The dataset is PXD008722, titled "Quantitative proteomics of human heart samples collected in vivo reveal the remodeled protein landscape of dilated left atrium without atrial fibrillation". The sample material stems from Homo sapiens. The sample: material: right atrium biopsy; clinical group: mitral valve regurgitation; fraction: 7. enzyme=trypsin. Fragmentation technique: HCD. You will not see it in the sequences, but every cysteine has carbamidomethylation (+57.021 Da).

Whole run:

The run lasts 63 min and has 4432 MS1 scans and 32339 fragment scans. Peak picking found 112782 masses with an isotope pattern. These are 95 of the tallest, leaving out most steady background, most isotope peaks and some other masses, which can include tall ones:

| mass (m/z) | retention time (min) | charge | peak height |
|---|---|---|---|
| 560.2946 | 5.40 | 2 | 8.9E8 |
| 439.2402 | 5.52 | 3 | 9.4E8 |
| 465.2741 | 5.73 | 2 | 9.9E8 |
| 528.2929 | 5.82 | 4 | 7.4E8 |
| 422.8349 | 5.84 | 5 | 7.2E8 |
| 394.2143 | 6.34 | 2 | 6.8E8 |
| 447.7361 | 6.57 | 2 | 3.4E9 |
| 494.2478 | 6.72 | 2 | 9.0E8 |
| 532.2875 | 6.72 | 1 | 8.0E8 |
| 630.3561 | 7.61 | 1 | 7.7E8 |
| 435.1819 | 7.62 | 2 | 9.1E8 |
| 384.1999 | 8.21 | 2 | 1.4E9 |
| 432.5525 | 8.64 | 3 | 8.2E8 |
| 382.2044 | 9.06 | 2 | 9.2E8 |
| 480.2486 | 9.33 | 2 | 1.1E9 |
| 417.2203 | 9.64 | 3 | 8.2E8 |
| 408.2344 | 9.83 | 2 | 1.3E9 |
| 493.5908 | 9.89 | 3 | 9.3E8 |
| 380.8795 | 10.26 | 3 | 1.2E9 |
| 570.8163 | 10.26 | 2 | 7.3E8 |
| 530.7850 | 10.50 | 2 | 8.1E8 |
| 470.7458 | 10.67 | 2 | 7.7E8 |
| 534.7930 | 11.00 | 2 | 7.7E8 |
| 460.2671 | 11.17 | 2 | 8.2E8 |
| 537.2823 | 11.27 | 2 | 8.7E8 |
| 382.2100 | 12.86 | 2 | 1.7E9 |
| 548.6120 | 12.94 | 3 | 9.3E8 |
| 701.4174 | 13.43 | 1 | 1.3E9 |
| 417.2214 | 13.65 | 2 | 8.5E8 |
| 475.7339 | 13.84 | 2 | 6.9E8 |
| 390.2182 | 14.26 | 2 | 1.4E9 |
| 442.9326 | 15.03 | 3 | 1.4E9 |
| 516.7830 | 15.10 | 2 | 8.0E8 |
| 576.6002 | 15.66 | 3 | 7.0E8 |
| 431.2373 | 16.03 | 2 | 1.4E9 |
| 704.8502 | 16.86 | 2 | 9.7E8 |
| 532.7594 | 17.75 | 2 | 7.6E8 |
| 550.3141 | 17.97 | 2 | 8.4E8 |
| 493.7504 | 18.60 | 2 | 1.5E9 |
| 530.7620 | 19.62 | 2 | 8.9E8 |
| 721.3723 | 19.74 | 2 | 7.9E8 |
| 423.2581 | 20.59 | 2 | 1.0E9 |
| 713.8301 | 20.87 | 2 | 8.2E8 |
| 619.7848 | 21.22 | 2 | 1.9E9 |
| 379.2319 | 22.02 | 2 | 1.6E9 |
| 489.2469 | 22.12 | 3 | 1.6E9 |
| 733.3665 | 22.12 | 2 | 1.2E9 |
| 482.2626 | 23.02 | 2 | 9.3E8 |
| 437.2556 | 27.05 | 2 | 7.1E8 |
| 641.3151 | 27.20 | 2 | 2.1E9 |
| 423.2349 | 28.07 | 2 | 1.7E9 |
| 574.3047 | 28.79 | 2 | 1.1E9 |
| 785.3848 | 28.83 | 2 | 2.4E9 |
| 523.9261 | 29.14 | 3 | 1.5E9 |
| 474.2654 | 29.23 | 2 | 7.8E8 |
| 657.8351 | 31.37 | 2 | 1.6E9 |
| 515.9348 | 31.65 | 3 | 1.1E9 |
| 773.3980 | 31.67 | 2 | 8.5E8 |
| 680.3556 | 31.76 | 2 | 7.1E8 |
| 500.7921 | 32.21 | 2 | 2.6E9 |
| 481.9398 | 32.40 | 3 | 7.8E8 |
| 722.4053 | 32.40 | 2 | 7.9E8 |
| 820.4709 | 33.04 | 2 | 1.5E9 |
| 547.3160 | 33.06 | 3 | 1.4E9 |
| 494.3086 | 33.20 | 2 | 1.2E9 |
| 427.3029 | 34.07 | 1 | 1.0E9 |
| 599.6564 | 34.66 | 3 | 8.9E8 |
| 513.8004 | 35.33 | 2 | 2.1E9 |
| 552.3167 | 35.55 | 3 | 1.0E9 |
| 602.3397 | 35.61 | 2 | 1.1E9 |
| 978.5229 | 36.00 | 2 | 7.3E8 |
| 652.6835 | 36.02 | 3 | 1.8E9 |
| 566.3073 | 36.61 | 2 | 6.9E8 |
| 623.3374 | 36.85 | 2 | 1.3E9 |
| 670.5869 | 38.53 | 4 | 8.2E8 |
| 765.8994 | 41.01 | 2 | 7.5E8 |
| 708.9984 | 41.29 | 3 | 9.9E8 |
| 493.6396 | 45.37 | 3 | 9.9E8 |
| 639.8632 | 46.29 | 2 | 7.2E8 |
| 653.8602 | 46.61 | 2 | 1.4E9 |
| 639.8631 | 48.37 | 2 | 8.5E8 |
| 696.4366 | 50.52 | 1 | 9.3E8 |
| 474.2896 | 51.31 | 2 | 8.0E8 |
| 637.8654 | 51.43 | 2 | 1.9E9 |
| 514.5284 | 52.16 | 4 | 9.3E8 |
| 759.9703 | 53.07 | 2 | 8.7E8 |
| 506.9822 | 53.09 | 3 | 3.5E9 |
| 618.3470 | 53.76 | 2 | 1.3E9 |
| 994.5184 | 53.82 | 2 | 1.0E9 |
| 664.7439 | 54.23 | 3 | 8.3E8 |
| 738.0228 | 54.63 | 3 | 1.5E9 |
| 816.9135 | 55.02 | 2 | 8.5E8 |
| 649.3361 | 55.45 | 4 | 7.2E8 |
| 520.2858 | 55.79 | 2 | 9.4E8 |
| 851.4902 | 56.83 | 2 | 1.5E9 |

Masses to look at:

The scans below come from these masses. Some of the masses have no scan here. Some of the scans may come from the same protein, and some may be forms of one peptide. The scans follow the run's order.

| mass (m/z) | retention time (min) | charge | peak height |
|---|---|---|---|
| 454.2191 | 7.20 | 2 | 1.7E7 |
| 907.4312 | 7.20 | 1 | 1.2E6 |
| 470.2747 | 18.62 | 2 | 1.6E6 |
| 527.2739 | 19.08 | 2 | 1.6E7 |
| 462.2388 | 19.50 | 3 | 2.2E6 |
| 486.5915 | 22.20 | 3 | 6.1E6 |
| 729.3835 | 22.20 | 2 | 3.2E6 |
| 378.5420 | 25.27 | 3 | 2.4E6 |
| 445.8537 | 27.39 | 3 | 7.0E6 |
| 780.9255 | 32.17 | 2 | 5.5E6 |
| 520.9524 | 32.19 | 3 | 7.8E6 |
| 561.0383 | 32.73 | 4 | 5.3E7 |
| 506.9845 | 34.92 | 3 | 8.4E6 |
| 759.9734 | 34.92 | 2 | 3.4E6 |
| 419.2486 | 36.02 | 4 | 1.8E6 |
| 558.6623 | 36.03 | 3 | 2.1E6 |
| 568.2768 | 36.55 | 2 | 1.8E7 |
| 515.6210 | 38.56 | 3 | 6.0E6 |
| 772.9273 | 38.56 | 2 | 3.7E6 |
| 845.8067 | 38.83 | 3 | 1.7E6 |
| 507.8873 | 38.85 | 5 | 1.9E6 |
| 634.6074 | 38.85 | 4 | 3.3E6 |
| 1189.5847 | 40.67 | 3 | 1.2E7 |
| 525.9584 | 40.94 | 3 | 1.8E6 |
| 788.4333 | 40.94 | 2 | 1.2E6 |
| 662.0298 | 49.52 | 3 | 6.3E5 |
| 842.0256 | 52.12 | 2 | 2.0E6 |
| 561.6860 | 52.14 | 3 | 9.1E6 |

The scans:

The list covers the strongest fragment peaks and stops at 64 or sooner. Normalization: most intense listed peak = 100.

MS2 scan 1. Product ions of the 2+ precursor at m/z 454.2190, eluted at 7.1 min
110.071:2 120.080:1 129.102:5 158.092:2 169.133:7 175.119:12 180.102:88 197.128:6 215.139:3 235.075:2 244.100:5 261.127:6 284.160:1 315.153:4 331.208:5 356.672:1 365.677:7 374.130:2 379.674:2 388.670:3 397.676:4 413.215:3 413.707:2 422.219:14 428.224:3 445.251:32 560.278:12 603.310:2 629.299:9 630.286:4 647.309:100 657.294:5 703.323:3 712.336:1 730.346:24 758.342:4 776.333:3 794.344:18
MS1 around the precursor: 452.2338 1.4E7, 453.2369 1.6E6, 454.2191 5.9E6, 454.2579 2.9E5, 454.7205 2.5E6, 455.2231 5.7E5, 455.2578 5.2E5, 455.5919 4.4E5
Putative peptide: LM[Oxidation]SDNGVR [99%]
Ions assigned: 175.119 [y1 +R] | 331.208 [y3 +GV] | 445.251 [y4 +N] | 560.278 [y5 +D] | 647.309 [y6 +S] | 794.344 [y7 +M[Oxidation]] | 397.676 [y7(2+)] | 261.127 [b2 +LM[Oxidation]] | 158.092 [y1-NH3] | 428.224 [y4-NH3] | 629.299 [y6-H2O] | 630.286 [y6-NH3] | 315.153 [y6-H2O(2+)] | 730.346 [y7-CH4SO] | 776.333 [y7-H2O] | 365.677 [y7-CH4SO(2+)] | 388.670 [y7-H2O(2+)] | 197.128 [b2-CH4SO] | 284.160 [b3-CH4SO] | 422.219 [precursor-CH4SO(2+)] | 235.075 [internal M[Oxidation]S] | 374.130 [internal SDNG]

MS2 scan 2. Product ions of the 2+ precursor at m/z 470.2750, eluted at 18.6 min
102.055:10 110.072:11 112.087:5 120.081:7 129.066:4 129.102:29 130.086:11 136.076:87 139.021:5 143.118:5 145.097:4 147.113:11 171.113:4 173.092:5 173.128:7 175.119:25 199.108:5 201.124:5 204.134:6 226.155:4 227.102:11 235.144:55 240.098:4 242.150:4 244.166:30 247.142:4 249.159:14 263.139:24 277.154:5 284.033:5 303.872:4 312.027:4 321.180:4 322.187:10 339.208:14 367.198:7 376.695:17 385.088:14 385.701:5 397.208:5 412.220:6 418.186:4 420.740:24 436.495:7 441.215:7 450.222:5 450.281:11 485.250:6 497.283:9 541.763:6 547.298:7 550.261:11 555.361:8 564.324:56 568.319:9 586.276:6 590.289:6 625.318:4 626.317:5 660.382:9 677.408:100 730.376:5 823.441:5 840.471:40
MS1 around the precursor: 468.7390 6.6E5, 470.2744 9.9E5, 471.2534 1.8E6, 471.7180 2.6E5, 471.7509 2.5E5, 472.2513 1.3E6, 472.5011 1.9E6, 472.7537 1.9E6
Putative peptide: VYLNKFR [99%]
Ions assigned: 175.119 [y1 +R] | 322.187 [y2 +F] | 450.281 [y3 +K] | 564.324 [y4 +N] | 677.408 [y5 +L] | 339.208 [y5(2+)] | 840.471 [y6 +Y] | 420.740 [y6(2+)] | 263.139 [b2 +VY] | 547.298 [y4-NH3] | 660.382 [y5-NH3] | 823.441 [y6-NH3] | 235.144 [a2] | 249.159 [internal YL-CO] | 277.154 [internal YL] | 112.087 [imm. R-NH3] | 120.081 [imm. F] | 136.076 [imm. Y]

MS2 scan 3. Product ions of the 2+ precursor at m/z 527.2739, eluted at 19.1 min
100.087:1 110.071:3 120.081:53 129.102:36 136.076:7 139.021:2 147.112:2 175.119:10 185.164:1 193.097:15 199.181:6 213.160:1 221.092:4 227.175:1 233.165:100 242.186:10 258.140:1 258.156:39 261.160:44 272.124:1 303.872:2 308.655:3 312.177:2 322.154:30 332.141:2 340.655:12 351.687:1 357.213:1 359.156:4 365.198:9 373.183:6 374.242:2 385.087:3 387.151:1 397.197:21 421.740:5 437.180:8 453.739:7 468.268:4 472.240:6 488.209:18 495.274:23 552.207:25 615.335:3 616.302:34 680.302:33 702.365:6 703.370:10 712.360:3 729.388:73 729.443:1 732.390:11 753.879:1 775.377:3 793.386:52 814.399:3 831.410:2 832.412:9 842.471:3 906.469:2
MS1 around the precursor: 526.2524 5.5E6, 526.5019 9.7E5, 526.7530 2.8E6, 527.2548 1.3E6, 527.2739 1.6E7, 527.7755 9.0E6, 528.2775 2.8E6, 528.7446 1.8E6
Putative peptide: FILKDDM[Oxidation]R [99%]
Ions assigned: 175.119 [y1 +R] | 322.154 [y2 +M[Oxidation]] | 437.180 [y3 +D] | 552.207 [y4 +D] | 680.302 [y5 +K] | 340.655 [y5(2+)] | 793.386 [y6 +L] | 397.197 [y6(2+)] | 906.469 [y7 +I] | 453.739 [y7(2+)] | 261.160 [b2 +FI] | 374.242 [b3 +L] | 732.390 [b6 +KDD] | 258.156 [y2-CH4SO] | 373.183 [y3-CH4SO] | 488.209 [y4-CH4SO] | 616.302 [y5-CH4SO] | 308.655 [y5-CH4SO(2+)] | 332.141 [y5-NH3(2+)] | 729.388 [y6-CH4SO] | 775.377 [y6-H2O] | 365.198 [y6-CH4SO(2+)] | 842.471 [y7-CH4SO] | 421.740 [y7-CH4SO(2+)] | 233.165 [a2] | 495.274 [precursor-CH4SO(2+)] | 199.181 [internal IL-CO] | 227.175 [internal IL] | 242.186 [internal LK] | 357.213 [internal LKD] | 359.156 [internal KDD] | 472.240 [internal LKDD] | 120.081 [imm. F]

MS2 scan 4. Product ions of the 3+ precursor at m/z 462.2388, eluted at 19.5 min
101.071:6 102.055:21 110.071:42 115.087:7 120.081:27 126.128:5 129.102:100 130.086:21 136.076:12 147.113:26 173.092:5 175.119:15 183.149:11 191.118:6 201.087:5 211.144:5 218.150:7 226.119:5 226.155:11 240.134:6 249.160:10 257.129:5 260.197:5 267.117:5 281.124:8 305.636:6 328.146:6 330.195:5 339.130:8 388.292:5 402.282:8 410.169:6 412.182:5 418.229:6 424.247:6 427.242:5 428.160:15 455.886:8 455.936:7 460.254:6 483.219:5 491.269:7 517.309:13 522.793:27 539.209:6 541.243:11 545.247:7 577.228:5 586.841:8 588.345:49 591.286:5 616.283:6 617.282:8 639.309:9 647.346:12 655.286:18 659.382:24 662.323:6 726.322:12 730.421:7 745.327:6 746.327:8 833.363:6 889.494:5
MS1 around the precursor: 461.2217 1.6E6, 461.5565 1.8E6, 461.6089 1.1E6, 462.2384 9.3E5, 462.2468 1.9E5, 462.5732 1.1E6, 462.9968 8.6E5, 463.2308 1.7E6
Putative peptide: [Acetyl]-THM[Oxidation]LNAAADRVK [99%]
Ions assigned: 147.113 [y1 +K] | 402.282 [y3 +RV] | 517.309 [y4 +D] | 588.345 [y5 +A] | 659.382 [y6 +A] | 330.195 [y6(2+)] | 730.421 [y7 +A] | 281.124 [b2 +[Acetyl]-TH] | 428.160 [b3 +M[Oxidation]] | 541.243 [b4 +L] | 655.286 [b5 +N] | 328.146 [b5(2+)] | 726.322 [b6 +A] | 129.102 [y1-H2O] | 130.086 [y1-NH3] | 591.286 [b5-CH4SO] | 662.323 [b6-CH4SO] | 110.071 [imm. H]

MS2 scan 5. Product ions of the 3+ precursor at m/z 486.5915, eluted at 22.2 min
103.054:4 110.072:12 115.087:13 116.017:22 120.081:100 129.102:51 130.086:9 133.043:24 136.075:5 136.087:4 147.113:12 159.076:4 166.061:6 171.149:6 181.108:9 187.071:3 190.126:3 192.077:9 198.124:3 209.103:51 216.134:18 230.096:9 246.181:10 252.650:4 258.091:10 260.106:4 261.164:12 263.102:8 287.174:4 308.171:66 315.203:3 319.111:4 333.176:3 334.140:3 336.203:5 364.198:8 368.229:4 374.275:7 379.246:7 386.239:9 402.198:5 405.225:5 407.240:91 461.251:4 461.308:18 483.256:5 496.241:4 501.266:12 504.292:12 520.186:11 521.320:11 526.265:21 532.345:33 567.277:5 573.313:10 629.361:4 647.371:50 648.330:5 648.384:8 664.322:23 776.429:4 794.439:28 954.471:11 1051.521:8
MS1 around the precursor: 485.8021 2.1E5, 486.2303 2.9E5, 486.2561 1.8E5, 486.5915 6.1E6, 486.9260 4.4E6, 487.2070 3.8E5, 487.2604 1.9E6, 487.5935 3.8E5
Putative peptide: AHVVPCFDASKVK [99%]
Ions assigned: 147.113 [y1 +K] | 246.181 [y2 +V] | 374.275 [y3 +K] | 461.308 [y4 +S] | 532.345 [y5 +A] | 647.371 [y6 +D] | 794.439 [y7 +F] | 954.471 [y8 +C] | 1051.521 [y9 +P] | 526.265 [y9(2+)] | 209.103 [b2 +AH] | 308.171 [b3 +V] | 407.240 [b4 +V] | 504.292 [b5 +P] | 252.650 [b5(2+)] | 664.322 [b6 +C] | 129.102 [y1-H2O] | 130.086 [y1-NH3] | 629.361 [y6-H2O] | 776.429 [y7-H2O] | 181.108 [a2] | 379.246 [a4] | 159.076 [internal AS] | 187.071 [internal DA] | 198.124 [internal SK-H2O] | 216.134 [internal SK] | 230.096 [internal PC-CO] | 258.091 [internal PC] | 263.102 [internal FD] | 287.174 [internal ASK] | 315.203 [internal SKV] | 334.140 [internal FDA] | 336.203 [internal HVV] | 386.239 [internal ASKV] | 402.198 [internal DASK] | 520.186 [internal PCFD] | 110.072 [imm. H] | 120.081 [imm. F] | 133.043 [imm. C(cam)]

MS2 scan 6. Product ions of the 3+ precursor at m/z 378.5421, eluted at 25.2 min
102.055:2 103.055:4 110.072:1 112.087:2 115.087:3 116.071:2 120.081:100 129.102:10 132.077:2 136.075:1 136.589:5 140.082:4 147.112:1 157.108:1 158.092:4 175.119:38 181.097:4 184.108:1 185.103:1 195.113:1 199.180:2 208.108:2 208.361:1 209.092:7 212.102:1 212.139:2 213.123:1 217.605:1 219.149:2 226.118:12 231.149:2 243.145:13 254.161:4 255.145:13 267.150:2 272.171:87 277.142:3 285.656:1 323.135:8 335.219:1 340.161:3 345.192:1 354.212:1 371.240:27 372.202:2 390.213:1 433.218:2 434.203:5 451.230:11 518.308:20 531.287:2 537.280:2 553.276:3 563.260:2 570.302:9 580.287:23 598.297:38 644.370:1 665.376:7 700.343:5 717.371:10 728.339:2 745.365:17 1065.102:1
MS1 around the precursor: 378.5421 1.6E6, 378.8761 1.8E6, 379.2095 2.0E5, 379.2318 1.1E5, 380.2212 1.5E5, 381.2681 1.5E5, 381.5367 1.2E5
Putative peptide: EPNKFFVPR [99%]
Ions assigned: 175.119 [y1 +R] | 272.171 [y2 +P] | 136.589 [y2(2+)] | 371.240 [y3 +V] | 518.308 [y4 +F] | 665.376 [y5 +F] | 157.108 [y1-H2O] | 158.092 [y1-NH3] | 254.161 [y2-H2O] | 255.145 [y2-NH3] | 354.212 [y3-NH3] | 209.092 [b2-H2O] | 323.135 [b3-H2O] | 451.230 [b4-H2O] | 226.118 [b4-H2O(2+)] | 598.297 [b5-H2O] | 745.365 [b6-H2O] | 102.055 [a1] | 184.108 [internal PN-CO] | 212.102 [internal PN] | 243.145 [internal NK] | 390.213 [internal NKF] | 537.280 [internal NKFF] | 112.087 [imm. R-NH3] | 120.081 [imm. F]

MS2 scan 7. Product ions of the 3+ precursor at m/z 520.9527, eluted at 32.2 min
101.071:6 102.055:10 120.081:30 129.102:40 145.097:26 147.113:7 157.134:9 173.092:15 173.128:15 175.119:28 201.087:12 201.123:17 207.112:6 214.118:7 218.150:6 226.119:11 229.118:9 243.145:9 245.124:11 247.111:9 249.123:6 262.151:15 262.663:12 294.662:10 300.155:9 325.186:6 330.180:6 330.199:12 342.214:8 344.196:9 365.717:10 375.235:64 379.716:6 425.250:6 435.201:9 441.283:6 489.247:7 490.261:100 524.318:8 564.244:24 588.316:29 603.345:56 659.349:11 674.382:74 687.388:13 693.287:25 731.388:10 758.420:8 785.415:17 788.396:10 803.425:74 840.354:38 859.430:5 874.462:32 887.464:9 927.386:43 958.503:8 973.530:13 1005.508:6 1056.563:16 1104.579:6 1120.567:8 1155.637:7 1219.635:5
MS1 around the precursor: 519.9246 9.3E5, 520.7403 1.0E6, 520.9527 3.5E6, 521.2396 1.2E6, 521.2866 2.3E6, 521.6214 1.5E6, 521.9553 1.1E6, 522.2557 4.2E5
Putative peptide: VNKVM[Oxidation]VAEALDISR [99%]
Ions assigned: 175.119 [y1 +R] | 262.151 [y2 +S] | 375.235 [y3 +I] | 490.261 [y4 +D] | 603.345 [y5 +L] | 674.382 [y6 +A] | 803.425 [y7 +E] | 874.462 [y8 +A] | 973.530 [y9 +V] | 1120.567 [y10 +M[Oxidation]] | 1219.635 [y11 +V] | 731.388 [y13(2+) +NK] | 214.118 [b2 +VN] | 342.214 [b3 +K] | 441.283 [b4 +V] | 588.316 [b5 +M[Oxidation]] | 294.662 [b5(2+)] | 687.388 [b6 +V] | 344.196 [b6(2+)] | 758.420 [b7 +A] | 379.716 [b7(2+)] | 887.464 [b8 +E] | 958.503 [b9 +A] | 245.124 [y2-NH3] | 785.415 [y7-H2O] | 1056.563 [y10-CH4SO] | 1155.637 [y11-CH4SO] | 325.186 [b3-NH3] | 524.318 [b5-CH4SO] | 173.092 [internal AE-CO] | 173.128 [internal IS-CO] | 201.087 [internal AE] | 201.123 [internal IS] | 229.118 [internal LD] | 243.145 [internal NK] | 247.111 [internal VM[Oxidation]] | 300.155 [internal VAE] | 489.247 [internal NKVM[Oxidation]] | 102.055 [imm. E]

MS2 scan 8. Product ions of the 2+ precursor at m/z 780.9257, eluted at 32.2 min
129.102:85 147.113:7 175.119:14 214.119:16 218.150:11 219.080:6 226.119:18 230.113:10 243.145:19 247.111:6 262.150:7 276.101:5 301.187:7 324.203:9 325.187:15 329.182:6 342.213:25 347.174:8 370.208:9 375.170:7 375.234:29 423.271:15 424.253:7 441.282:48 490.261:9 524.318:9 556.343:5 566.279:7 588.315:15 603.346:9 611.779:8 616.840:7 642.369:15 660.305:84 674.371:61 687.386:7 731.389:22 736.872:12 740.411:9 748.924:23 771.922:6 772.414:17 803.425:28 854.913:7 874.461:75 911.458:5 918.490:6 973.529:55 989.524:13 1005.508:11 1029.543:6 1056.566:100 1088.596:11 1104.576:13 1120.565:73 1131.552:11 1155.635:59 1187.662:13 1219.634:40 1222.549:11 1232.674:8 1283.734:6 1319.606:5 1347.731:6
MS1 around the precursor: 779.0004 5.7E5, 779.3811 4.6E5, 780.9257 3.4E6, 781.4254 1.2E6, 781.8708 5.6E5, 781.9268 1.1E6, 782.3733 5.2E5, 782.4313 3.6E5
Same neutral mass as scan 7, in a different charge state and at about the same time. Recurring here: scan 7's y4, y5, y7, y8, y9, y10, y11 and y13(2+).
Putative peptide: VNKVM[Oxidation]VAEALDISR [99%]
Ions assigned: 175.119 [y1 +R] | 262.150 [y2 +S] | 375.234 [y3 +I] | 490.261 [y4 +D] | 603.346 [y5 +L] | 803.425 [y7 +EA] | 874.461 [y8 +A] | 973.529 [y9 +V] | 1120.565 [y10 +M[Oxidation]] | 1219.634 [y11 +V] | 1347.731 [y12 +K] | 731.389 [y13(2+) +N] | 214.119 [b2 +VN] | 342.213 [b3 +K] | 441.282 [b4 +V] | 588.315 [b5 +M[Oxidation]] | 687.386 [b6 +V] | 1056.566 [y10-CH4SO] | 1155.635 [y11-CH4SO] | 1283.734 [y12-CH4SO] | 324.203 [b3-H2O] | 325.187 [b3-NH3] | 423.271 [b4-H2O] | 424.253 [b4-NH3] | 524.318 [b5-CH4SO] | 740.411 [b7-H2O] | 748.924 [precursor-CH4SO(2+)] | 771.922 [precursor-H2O(2+)] | 772.414 [precursor-NH3(2+)] | 243.145 [internal NK] | 247.111 [internal VM[Oxidation]]
Probable second peptide in the scan: AM[Oxidation]GVVVATGVNTEIGK, charge 2, m/z 781.42; its peaks: 147.113 [y1] | 219.080 [b2] | 276.101 [b3] | 375.170 [b4] | 918.490 [y9] | 989.524 [y10] | 1088.596 [y11] | 1187.662 [y12]

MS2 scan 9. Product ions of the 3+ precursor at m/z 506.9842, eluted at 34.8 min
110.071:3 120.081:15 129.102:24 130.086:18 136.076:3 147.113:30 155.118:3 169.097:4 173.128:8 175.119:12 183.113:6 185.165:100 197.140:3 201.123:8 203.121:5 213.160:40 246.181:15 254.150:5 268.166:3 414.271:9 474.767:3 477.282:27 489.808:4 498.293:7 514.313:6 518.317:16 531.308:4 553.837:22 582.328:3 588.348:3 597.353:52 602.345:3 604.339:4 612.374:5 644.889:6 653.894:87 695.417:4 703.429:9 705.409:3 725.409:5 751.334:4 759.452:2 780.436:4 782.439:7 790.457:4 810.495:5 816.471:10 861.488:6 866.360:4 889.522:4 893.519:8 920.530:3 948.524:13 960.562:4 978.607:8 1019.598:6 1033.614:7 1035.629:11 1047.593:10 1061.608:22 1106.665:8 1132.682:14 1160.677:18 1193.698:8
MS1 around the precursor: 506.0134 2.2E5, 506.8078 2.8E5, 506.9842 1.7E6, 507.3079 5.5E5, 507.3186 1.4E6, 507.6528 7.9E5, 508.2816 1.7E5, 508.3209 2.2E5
Putative peptide: LVLSAGPLRPTPAVK [99%]
Ions assigned: 147.113 [y1 +K] | 246.181 [y2 +V] | 414.271 [y4 +PA] | 612.374 [y6 +PT] | 978.607 [y9 +PLR] | 489.808 [y9(2+)] | 1035.629 [y10 +G] | 518.317 [y10(2+)] | 1106.665 [y11 +A] | 553.837 [y11(2+)] | 1193.698 [y12 +S] | 597.353 [y12(2+)] | 653.894 [y13(2+) +L] | 703.429 [y14(2+) +V] | 213.160 [b2 +LV] | 129.102 [y1-H2O] | 130.086 [y1-NH3] | 498.293 [y5-NH3] | 588.348 [y12-H2O(2+)] | 644.889 [y13-H2O(2+)] | 185.165 [a2] | 169.097 [internal PA] | 173.128 [internal LS-CO] | 183.113 [internal LS-H2O] | 201.123 [internal LS] | 268.166 [internal GPL]

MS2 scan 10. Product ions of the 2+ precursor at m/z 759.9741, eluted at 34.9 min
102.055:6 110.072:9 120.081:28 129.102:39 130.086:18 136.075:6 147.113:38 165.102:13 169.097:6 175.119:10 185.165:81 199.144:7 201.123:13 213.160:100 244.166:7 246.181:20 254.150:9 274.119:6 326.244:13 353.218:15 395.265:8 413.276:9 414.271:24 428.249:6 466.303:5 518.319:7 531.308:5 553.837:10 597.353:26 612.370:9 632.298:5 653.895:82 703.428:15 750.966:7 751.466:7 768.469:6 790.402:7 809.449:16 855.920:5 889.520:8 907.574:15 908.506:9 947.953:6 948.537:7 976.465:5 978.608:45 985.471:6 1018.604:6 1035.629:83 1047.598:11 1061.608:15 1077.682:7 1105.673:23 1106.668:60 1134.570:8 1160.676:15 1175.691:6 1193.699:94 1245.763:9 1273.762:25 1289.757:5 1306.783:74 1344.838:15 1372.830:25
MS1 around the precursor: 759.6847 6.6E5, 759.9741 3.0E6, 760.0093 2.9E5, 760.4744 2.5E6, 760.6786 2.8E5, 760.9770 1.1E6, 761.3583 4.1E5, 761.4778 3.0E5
The same neutral mass as scan 9, at another charge and at about the same time. Shared peaks include that scan's y10, y10(2+), y11, y11(2+), y12, y12(2+), y13(2+) and y14(2+).
Putative peptide: LVLSAGPLRPTPAVK [99%]
Ions assigned: 147.113 [y1 +K] | 246.181 [y2 +V] | 414.271 [y4 +PA] | 612.370 [y6 +PT] | 768.469 [y7 +R] | 978.608 [y9 +PL] | 1035.629 [y10 +G] | 518.319 [y10(2+)] | 1106.668 [y11 +A] | 553.837 [y11(2+)] | 1193.699 [y12 +S] | 597.353 [y12(2+)] | 1306.783 [y13 +L] | 653.895 [y13(2+)] | 703.428 [y14(2+) +V] | 213.160 [b2 +LV] | 326.244 [b3 +L] | 413.276 [b4 +S] | 751.466 [b8] | 907.574 [b9 +R] | 1105.673 [b11 +PT] | 1273.762 [b13 +PA] | 1372.830 [b14 +V] | 129.102 [y1-H2O] | 130.086 [y1-NH3] | 1018.604 [y10-NH3] | 1175.691 [y12-H2O] | 1289.757 [y13-NH3] | 395.265 [b4-H2O] | 466.303 [b5-H2O] | 185.165 [a2] | 1077.682 [a11] | 1245.763 [a13] | 1344.838 [a14] | 750.966 [precursor-H2O(2+)] | 169.097 [internal PA] | 201.123 [internal LS]

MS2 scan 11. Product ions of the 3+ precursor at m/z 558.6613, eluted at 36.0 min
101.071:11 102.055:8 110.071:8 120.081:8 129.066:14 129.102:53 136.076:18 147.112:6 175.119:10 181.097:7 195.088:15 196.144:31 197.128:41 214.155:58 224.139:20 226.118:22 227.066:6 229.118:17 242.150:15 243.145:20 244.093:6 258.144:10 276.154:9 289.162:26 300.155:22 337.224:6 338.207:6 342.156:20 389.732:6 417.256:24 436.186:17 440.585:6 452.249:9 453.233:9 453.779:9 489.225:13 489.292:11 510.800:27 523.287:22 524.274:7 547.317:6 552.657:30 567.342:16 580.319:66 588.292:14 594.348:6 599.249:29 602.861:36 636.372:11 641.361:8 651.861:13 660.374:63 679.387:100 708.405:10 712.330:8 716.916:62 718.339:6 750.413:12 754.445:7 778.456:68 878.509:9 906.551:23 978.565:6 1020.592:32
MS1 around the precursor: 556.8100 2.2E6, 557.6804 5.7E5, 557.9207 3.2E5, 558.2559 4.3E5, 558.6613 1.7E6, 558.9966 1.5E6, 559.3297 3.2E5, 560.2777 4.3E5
Putative peptide: QIIDAINKVVYKGGR [99%]
Ions assigned: 175.119 [y1 +R] | 289.162 [y3 +GG] | 417.256 [y4 +K] | 580.319 [y5 +Y] | 679.387 [y6 +V] | 778.456 [y7 +V] | 389.732 [y7(2+)] | 906.551 [y8 +K] | 453.779 [y8(2+)] | 1020.592 [y9 +N] | 510.800 [y9(2+)] | 567.342 [y10(2+) +I] | 602.861 [y11(2+) +A] | 660.374 [y12(2+) +D] | 440.585 [y12(3+)] | 716.916 [y13(2+) +I] | 242.150 [b2 +QI] | 594.348 [y11-NH3(2+)] | 651.861 [y12-NH3(2+)] | 708.405 [y13-NH3(2+)] | 224.139 [b2-H2O] | 337.224 [b3-H2O] | 338.207 [b3-NH3] | 452.249 [b4-H2O] | 453.233 [b4-NH3] | 523.287 [b5-H2O] | 524.274 [b5-NH3] | 636.372 [b6-H2O] | 750.413 [b7-H2O] | 878.509 [b8-H2O] | 978.565 [b9-NH3] | 489.292 [b9-H2O(2+)] | 101.071 [a1] | 214.155 [a2] | 552.657 [precursor-H2O(3+)] | 229.118 [internal ID] | 243.145 [internal NK] | 300.155 [internal IDA] | 136.076 [imm. Y]

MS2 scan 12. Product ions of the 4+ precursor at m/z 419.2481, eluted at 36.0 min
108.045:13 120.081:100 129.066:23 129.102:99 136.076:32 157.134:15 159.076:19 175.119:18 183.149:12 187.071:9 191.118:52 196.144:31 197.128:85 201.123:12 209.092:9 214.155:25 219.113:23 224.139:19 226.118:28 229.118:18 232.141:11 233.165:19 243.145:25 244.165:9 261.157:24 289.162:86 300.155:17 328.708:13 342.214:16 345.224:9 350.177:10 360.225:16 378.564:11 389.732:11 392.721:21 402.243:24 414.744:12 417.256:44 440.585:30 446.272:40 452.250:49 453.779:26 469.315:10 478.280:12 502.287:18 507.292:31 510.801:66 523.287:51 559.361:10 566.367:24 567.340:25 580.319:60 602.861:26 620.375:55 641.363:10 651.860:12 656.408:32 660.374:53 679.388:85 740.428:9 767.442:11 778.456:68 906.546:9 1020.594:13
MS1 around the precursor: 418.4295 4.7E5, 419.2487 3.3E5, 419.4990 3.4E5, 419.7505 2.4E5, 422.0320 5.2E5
Same neutral mass as scan 11, at another charge and at about the same time. Recurring here: scan 11's y8, y8(2+), y9, y9(2+), y10(2+), y11(2+), y12(2+) and y12(3+).
Putative peptide: QIIDAINKVVYKGGR [99%]
Ions assigned: 175.119 [y1 +R] | 232.141 [y2 +G] | 289.162 [y3 +G] | 417.256 [y4 +K] | 580.319 [y5 +Y] | 679.388 [y6 +V] | 778.456 [y7 +V] | 389.732 [y7(2+)] | 906.546 [y8 +K] | 453.779 [y8(2+)] | 1020.594 [y9 +N] | 510.801 [y9(2+)] | 567.340 [y10(2+) +I] | 378.564 [y10(3+)] | 602.861 [y11(2+) +A] | 402.243 [y11(3+)] | 660.374 [y12(2+) +D] | 440.585 [y12(3+)] | 478.280 [y13(3+) +I] | 502.287 [y9-NH3(2+)] | 651.860 [y12-NH3(2+)] | 224.139 [b2-H2O] | 452.250 [b4-H2O] | 523.287 [b5-H2O] | 214.155 [a2] | 414.744 [precursor-H2O(4+)] | 159.076 [internal DA-CO] | 187.071 [internal DA] | 201.123 [internal ID-CO] | 229.118 [internal ID] | 243.145 [internal NK] | 300.155 [internal IDA] | 342.214 [internal NKV] | 136.076 [imm. Y]

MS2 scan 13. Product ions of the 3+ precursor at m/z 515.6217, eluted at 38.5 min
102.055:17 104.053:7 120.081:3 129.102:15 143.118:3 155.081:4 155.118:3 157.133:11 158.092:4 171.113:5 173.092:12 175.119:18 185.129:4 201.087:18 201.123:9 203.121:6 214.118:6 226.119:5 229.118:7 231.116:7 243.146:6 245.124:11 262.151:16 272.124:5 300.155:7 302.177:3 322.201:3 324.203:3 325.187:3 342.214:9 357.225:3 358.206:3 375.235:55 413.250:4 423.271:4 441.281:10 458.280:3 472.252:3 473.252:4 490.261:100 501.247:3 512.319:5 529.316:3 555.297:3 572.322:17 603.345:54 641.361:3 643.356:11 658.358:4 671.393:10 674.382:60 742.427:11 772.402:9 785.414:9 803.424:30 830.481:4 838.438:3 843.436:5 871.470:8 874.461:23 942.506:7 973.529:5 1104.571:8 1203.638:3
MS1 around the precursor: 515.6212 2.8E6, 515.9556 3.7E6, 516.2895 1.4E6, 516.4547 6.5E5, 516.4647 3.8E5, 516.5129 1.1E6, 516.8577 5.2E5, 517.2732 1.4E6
Against scan 7, the neutral mass is about 15.99 Da lighter. The peaks in common include scan 7's y2, y3, y4, y5, y6, y7, y8 and y9. Moved by the same mass: that scan's b5 to 572.322, b6 to 671.393, b7 to 742.427, b8 to 871.470, b9 to 942.506.
Putative peptide: VNKVMVAEALDISR [99%]
Ions assigned: 175.119 [y1 +R] | 262.151 [y2 +S] | 375.235 [y3 +I] | 490.261 [y4 +D] | 603.345 [y5 +L] | 302.177 [y5(2+)] | 674.382 [y6 +A] | 803.424 [y7 +E] | 874.461 [y8 +A] | 973.529 [y9 +V] | 1104.571 [y10 +M] | 1203.638 [y11 +V] | 214.118 [b2 +VN] | 342.214 [b3 +K] | 441.281 [b4 +V] | 572.322 [b5 +M] | 671.393 [b6 +V] | 742.427 [b7 +A] | 871.470 [b8 +E] | 942.506 [b9 +A] | 158.092 [y1-NH3] | 245.124 [y2-NH3] | 357.225 [y3-H2O] | 358.206 [y3-NH3] | 472.252 [y4-H2O] | 785.414 [y7-H2O] | 324.203 [b3-H2O] | 325.187 [b3-NH3] | 423.271 [b4-H2O] | 555.297 [b5-NH3] | 143.118 [internal VA-CO] | 157.133 [internal AL-CO] | 171.113 [internal VA] | 173.092 [internal AE-CO] | 185.129 [internal AL] | 201.087 [internal AE] | 201.123 [internal IS] | 203.121 [internal VM-CO] | 229.118 [internal LD] | 231.116 [internal VM] | 243.146 [internal NK] | 272.124 [internal AEA] | 300.155 [internal VAE] | 458.280 [internal KVMV] | 473.252 [internal NKVM] | 102.055 [imm. E] | 104.053 [imm. M]

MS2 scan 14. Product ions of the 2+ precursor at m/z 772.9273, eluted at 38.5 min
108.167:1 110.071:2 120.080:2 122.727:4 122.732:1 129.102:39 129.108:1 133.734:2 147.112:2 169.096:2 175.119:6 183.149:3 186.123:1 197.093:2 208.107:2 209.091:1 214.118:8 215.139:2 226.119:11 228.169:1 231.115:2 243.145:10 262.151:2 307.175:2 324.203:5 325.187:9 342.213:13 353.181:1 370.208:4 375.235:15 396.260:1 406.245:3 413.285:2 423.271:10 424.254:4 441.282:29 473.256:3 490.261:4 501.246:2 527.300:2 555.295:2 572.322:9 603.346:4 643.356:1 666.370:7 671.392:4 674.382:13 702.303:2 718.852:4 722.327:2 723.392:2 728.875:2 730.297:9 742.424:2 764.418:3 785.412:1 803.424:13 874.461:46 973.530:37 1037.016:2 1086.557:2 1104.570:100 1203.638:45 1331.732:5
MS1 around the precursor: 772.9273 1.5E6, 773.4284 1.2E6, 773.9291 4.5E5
Same neutral mass as scan 13, in a different charge state and at about the same time. Shared peaks include that scan's y4, y5, y6, y7, y8, y9, y10 and y11.
Putative peptide: VNKVMVAEALDISR [99%]
Ions assigned: 175.119 [y1 +R] | 262.151 [y2 +S] | 375.235 [y3 +I] | 490.261 [y4 +D] | 603.346 [y5 +L] | 674.382 [y6 +A] | 803.424 [y7 +E] | 874.461 [y8 +A] | 973.530 [y9 +V] | 1104.570 [y10 +M] | 1203.638 [y11 +V] | 1331.732 [y12 +K] | 666.370 [y12(2+)] | 723.392 [y13(2+) +N] | 214.118 [b2 +VN] | 342.213 [b3 +K] | 441.282 [b4 +V] | 572.322 [b5 +M] | 671.392 [b6 +V] | 742.424 [b7 +A] | 785.412 [y7-H2O] | 1086.557 [y10-H2O] | 197.093 [b2-NH3] | 324.203 [b3-H2O] | 325.187 [b3-NH3] | 423.271 [b4-H2O] | 424.254 [b4-NH3] | 555.295 [b5-NH3] | 186.123 [a2] | 413.285 [a4] | 764.418 [precursor-NH3(2+)] | 228.169 [internal KV] | 231.115 [internal VM] | 243.145 [internal NK] | 473.256 [internal NKVM]

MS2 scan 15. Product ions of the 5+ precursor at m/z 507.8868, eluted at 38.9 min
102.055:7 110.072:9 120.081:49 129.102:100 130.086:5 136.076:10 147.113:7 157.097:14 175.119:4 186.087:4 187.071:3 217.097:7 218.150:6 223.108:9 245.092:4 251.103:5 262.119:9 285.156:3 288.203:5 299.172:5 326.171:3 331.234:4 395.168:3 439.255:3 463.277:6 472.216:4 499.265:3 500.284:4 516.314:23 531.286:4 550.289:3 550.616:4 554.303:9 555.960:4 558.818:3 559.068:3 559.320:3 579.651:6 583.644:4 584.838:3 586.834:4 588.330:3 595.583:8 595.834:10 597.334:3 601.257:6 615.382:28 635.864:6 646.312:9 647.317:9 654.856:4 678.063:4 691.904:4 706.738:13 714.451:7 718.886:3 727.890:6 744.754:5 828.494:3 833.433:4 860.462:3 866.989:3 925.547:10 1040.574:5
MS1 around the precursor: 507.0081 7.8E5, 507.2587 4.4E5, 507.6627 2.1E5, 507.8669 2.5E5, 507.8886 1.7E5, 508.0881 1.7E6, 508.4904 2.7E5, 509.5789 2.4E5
Putative peptide: GVFNSGLKGGVHLTKDPNVVGQLAK [99%]
Ions assigned: 147.113 [y1 +K] | 218.150 [y2 +A] | 331.234 [y3 +L] | 516.314 [y5 +GQ] | 615.382 [y6 +V] | 714.451 [y7 +V] | 828.494 [y8 +N] | 925.547 [y9 +P] | 463.277 [y9(2+)] | 1040.574 [y10 +D] | 584.838 [y11(2+) +K] | 691.904 [y13(2+) +LT] | 559.320 [y16(3+) +GVH] | 866.989 [y17(2+) +G] | 706.738 [y21(3+)] | 744.754 [y22(3+) +N] | 157.097 [b2 +GV] | 860.462 [b9] | 130.086 [y1-NH3] | 129.102 [a2] | 186.087 [internal GQ] | 262.119 [internal FN] | 285.156 [internal VGQ] | 299.172 [internal GQL] | 110.072 [imm. H] | 120.081 [imm. F]

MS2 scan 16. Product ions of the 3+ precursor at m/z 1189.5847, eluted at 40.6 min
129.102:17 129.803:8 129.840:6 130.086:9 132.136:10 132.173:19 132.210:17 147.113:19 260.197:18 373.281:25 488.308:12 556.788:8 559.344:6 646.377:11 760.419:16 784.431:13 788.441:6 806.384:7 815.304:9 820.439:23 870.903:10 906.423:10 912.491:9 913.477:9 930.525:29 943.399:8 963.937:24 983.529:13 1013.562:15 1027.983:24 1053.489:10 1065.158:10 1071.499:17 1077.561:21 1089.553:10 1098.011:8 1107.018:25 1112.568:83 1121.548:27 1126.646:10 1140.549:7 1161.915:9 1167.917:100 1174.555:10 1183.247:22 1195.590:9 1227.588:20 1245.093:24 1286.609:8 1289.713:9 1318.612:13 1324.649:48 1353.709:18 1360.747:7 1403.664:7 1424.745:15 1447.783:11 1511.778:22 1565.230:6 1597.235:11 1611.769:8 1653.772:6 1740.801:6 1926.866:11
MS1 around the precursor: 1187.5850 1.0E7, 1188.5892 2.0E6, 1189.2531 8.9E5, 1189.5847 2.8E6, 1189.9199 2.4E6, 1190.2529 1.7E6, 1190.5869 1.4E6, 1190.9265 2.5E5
Putative peptide: HVM[Oxidation]AKHSSVYPTQEELEAVQN[Deamidated]MVSHTERALK [35%]; or HVM[Oxidation]AKHSSVYPTQEELEAVQ[Deamidated]NMVSHTERALK [10%]; or HVM[Oxidation]AKHSSVYPTQEELEAVQNMVSHTERALK as its M+1 isotope [10%]
Ions assigned for the leading candidate: 147.113 [y1 +K] | 260.197 [y2 +L] | 1611.769 [b14] | 806.384 [b14(2+)] | 1740.801 [b15 +E] | 870.903 [b15(2+)] | 129.102 [y1-H2O] | 130.086 [y1-NH3]

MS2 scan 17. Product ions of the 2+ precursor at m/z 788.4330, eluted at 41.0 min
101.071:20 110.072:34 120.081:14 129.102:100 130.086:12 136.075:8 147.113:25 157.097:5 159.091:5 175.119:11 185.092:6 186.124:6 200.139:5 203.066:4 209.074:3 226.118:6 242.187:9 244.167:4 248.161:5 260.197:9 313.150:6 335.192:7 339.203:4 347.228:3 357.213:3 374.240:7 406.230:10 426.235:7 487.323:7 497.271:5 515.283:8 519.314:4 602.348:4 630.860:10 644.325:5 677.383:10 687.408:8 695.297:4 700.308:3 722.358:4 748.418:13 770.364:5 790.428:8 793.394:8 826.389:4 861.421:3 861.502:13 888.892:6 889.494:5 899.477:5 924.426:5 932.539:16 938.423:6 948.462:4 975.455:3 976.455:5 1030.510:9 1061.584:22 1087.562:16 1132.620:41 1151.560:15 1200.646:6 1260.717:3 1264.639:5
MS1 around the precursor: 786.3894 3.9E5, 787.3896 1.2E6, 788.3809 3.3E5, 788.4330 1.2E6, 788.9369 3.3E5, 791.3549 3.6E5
Putative peptide: SDLKAEALASAIASTK [99%]
Ions assigned: 147.113 [y1 +K] | 248.161 [y2 +T] | 335.192 [y3 +S] | 406.230 [y4 +A] | 519.314 [y5 +I] | 677.383 [y7 +SA] | 748.418 [y8 +A] | 861.502 [y9 +L] | 932.539 [y10 +A] | 1061.584 [y11 +E] | 1132.620 [y12 +A] | 1260.717 [y13 +K] | 630.860 [y13(2+)] | 687.408 [y14(2+) +L] | 203.066 [b2 +SD] | 515.283 [b5 +LKA] | 644.325 [b6 +E] | 899.477 [b9 +ALA] | 129.102 [y1-H2O] | 130.086 [y1-NH3] | 426.235 [b4-H2O] | 497.271 [b5-H2O] | 357.213 [internal DLK]

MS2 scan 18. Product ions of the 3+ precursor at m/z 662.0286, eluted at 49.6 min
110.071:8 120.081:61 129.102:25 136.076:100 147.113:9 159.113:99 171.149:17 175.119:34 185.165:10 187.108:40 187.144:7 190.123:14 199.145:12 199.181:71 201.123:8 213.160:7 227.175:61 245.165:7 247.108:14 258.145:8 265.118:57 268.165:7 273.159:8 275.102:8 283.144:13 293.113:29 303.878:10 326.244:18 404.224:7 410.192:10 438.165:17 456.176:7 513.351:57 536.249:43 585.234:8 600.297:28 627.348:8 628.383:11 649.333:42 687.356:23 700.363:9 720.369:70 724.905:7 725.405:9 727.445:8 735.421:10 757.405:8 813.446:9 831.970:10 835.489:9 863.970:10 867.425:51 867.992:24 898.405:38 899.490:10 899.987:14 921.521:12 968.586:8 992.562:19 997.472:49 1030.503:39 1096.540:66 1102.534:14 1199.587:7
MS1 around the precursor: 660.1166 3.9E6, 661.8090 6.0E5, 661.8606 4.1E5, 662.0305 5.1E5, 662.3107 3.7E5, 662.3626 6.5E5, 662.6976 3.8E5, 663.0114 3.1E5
Putative peptide: SVATLLM[Oxidation]HM[Oxidation]LQVDPLKR [99%]
Ions assigned: 175.119 [y1 +R] | 513.351 [y4 +PLK] | 628.383 [y5 +D] | 727.445 [y6 +V] | 968.586 [y8 +LQ] | 700.363 [y11(2+) +M[Oxidation]HM[Oxidation]] | 813.446 [y13(2+) +LL] | 863.970 [y14(2+) +T] | 899.490 [y15(2+) +A] | 187.108 [b2 +SV] | 258.145 [b3 +A] | 831.970 [y14-CH4SO(2+)] | 159.113 [a2] | 110.071 [imm. H] | 899.987 [y15(2+) iso1]
Probable second peptide in the scan: EYYFAITMER, charge 2, m/z 661.81; its peaks: 293.113 [b2] | 456.176 [b3] | 536.249 [y4] | 649.333 [y5] | 720.369 [y6] | 1030.503 [y8]

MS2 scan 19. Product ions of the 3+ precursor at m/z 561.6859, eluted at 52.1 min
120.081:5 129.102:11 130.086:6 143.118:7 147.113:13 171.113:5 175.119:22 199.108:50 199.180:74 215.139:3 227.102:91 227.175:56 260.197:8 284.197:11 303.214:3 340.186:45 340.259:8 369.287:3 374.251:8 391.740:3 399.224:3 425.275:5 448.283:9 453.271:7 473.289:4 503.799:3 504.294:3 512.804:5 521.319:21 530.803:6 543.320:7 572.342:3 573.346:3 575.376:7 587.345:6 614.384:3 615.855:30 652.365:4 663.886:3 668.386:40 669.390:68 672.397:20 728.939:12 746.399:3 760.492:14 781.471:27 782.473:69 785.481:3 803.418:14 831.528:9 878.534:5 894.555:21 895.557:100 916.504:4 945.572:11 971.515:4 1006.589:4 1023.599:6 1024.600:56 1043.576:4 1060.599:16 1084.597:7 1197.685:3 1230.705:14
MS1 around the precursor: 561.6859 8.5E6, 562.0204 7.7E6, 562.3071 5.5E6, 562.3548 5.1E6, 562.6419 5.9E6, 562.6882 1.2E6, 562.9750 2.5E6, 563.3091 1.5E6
Putative peptide: ILLLGLDNAGKTTLLK [99%]
Ions assigned: 147.113 [y1 +K] | 260.197 [y2 +L] | 575.376 [y5 +TTL] | 760.492 [y7 +GK] | 831.528 [y8 +A] | 945.572 [y9 +N] | 473.289 [y9(2+)] | 1060.599 [y10 +D] | 530.803 [y10(2+)] | 587.345 [y11(2+) +L] | 1230.705 [y12 +G] | 615.855 [y12(2+)] | 672.397 [y13(2+) +L] | 728.939 [y14(2+) +L] | 785.481 [y15(2+) +L] | 227.175 [b2 +IL] | 340.259 [b3 +L] | 129.102 [y1-H2O] | 130.086 [y1-NH3] | 1043.576 [y10-NH3] | 663.886 [y13-NH3(2+)] | 199.180 [a2] | 284.197 [internal LLG] | 399.224 [internal LGLD]

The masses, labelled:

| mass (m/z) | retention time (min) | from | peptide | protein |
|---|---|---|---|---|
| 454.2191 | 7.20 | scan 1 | LM[Oxidation]SDNGVR | SUCLG2 |
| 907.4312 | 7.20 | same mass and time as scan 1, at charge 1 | LM[Oxidation]SDNGVR | SUCLG2 |
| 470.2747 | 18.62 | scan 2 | VYLNKFR | COL6A3 |
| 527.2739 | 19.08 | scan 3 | FILKDDM[Oxidation]R | TECRL |
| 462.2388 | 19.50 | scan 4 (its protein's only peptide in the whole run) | [Acetyl]-THM[Oxidation]LNAAADRVK | ABCD2 (rests on one peptide) |
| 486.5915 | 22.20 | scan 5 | AHVVPCFDASKVK | FLNA |
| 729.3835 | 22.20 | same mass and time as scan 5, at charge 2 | AHVVPCFDASKVK | FLNA |
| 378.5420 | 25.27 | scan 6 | EPNKFFVPR | PYGM |
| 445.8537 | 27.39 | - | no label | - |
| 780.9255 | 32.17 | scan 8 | VNKVM[Oxidation]VAEALDISR | SUCLG2 |
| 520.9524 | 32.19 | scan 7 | VNKVM[Oxidation]VAEALDISR | SUCLG2 |
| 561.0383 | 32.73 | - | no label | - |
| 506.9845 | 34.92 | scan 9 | LVLSAGPLRPTPAVK | TECRL |
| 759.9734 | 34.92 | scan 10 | LVLSAGPLRPTPAVK | TECRL |
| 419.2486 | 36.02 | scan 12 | QIIDAINKVVYKGGR | COL6A3 |
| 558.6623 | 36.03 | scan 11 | QIIDAINKVVYKGGR | COL6A3 |
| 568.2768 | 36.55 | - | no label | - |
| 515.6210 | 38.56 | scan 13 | VNKVMVAEALDISR | SUCLG2 |
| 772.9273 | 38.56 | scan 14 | VNKVMVAEALDISR | SUCLG2 |
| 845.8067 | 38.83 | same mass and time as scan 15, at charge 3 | GVFNSGLKGGVHLTKDPNVVGQLAK | SUCLG2 |
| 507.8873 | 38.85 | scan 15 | GVFNSGLKGGVHLTKDPNVVGQLAK | SUCLG2 |
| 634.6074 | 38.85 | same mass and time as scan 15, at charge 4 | GVFNSGLKGGVHLTKDPNVVGQLAK | SUCLG2 |
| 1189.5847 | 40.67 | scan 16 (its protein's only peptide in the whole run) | HVM[Oxidation]AKHSSVYPTQEELEAVQN[Deamidated]MVSHTERALK (only a guess) | ILF3, if the peptide is right (rests on one peptide) |
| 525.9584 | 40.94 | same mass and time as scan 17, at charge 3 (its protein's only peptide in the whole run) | SDLKAEALASAIASTK | ARMC1 (rests on one peptide) |
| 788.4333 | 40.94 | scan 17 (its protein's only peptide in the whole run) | SDLKAEALASAIASTK | ARMC1 (rests on one peptide) |
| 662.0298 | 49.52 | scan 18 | SVATLLM[Oxidation]HM[Oxidation]LQVDPLKR | PRKAA2 |
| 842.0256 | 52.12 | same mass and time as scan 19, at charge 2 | ILLLGLDNAGKTTLLK | ARL3 |
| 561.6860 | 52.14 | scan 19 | ILLLGLDNAGKTTLLK | ARL3 |

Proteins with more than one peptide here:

- Scans 1, 7, 8, 13, 14 and 15: 3 peptides of Succinate--CoA ligase [GDP-forming] subunit beta, mitochondrial (SUCLG2, Q96I99). These scans cover residues 48-55, 94-118 and 137-150 of its 432 residues.
- Scans 2, 11 and 12: 2 peptides of Collagen alpha-3(VI) chain (COL6A3, P12111). These scans cover residues 1701-1715 and 1932-1938 of its 3177 residues.
- Scans 3, 9 and 10: 2 peptides of Trans-2,3-enoyl-CoA reductase-like (TECRL, Q5HYJ1). These scans cover residues 24-31 and 39-53 of its 363 residues.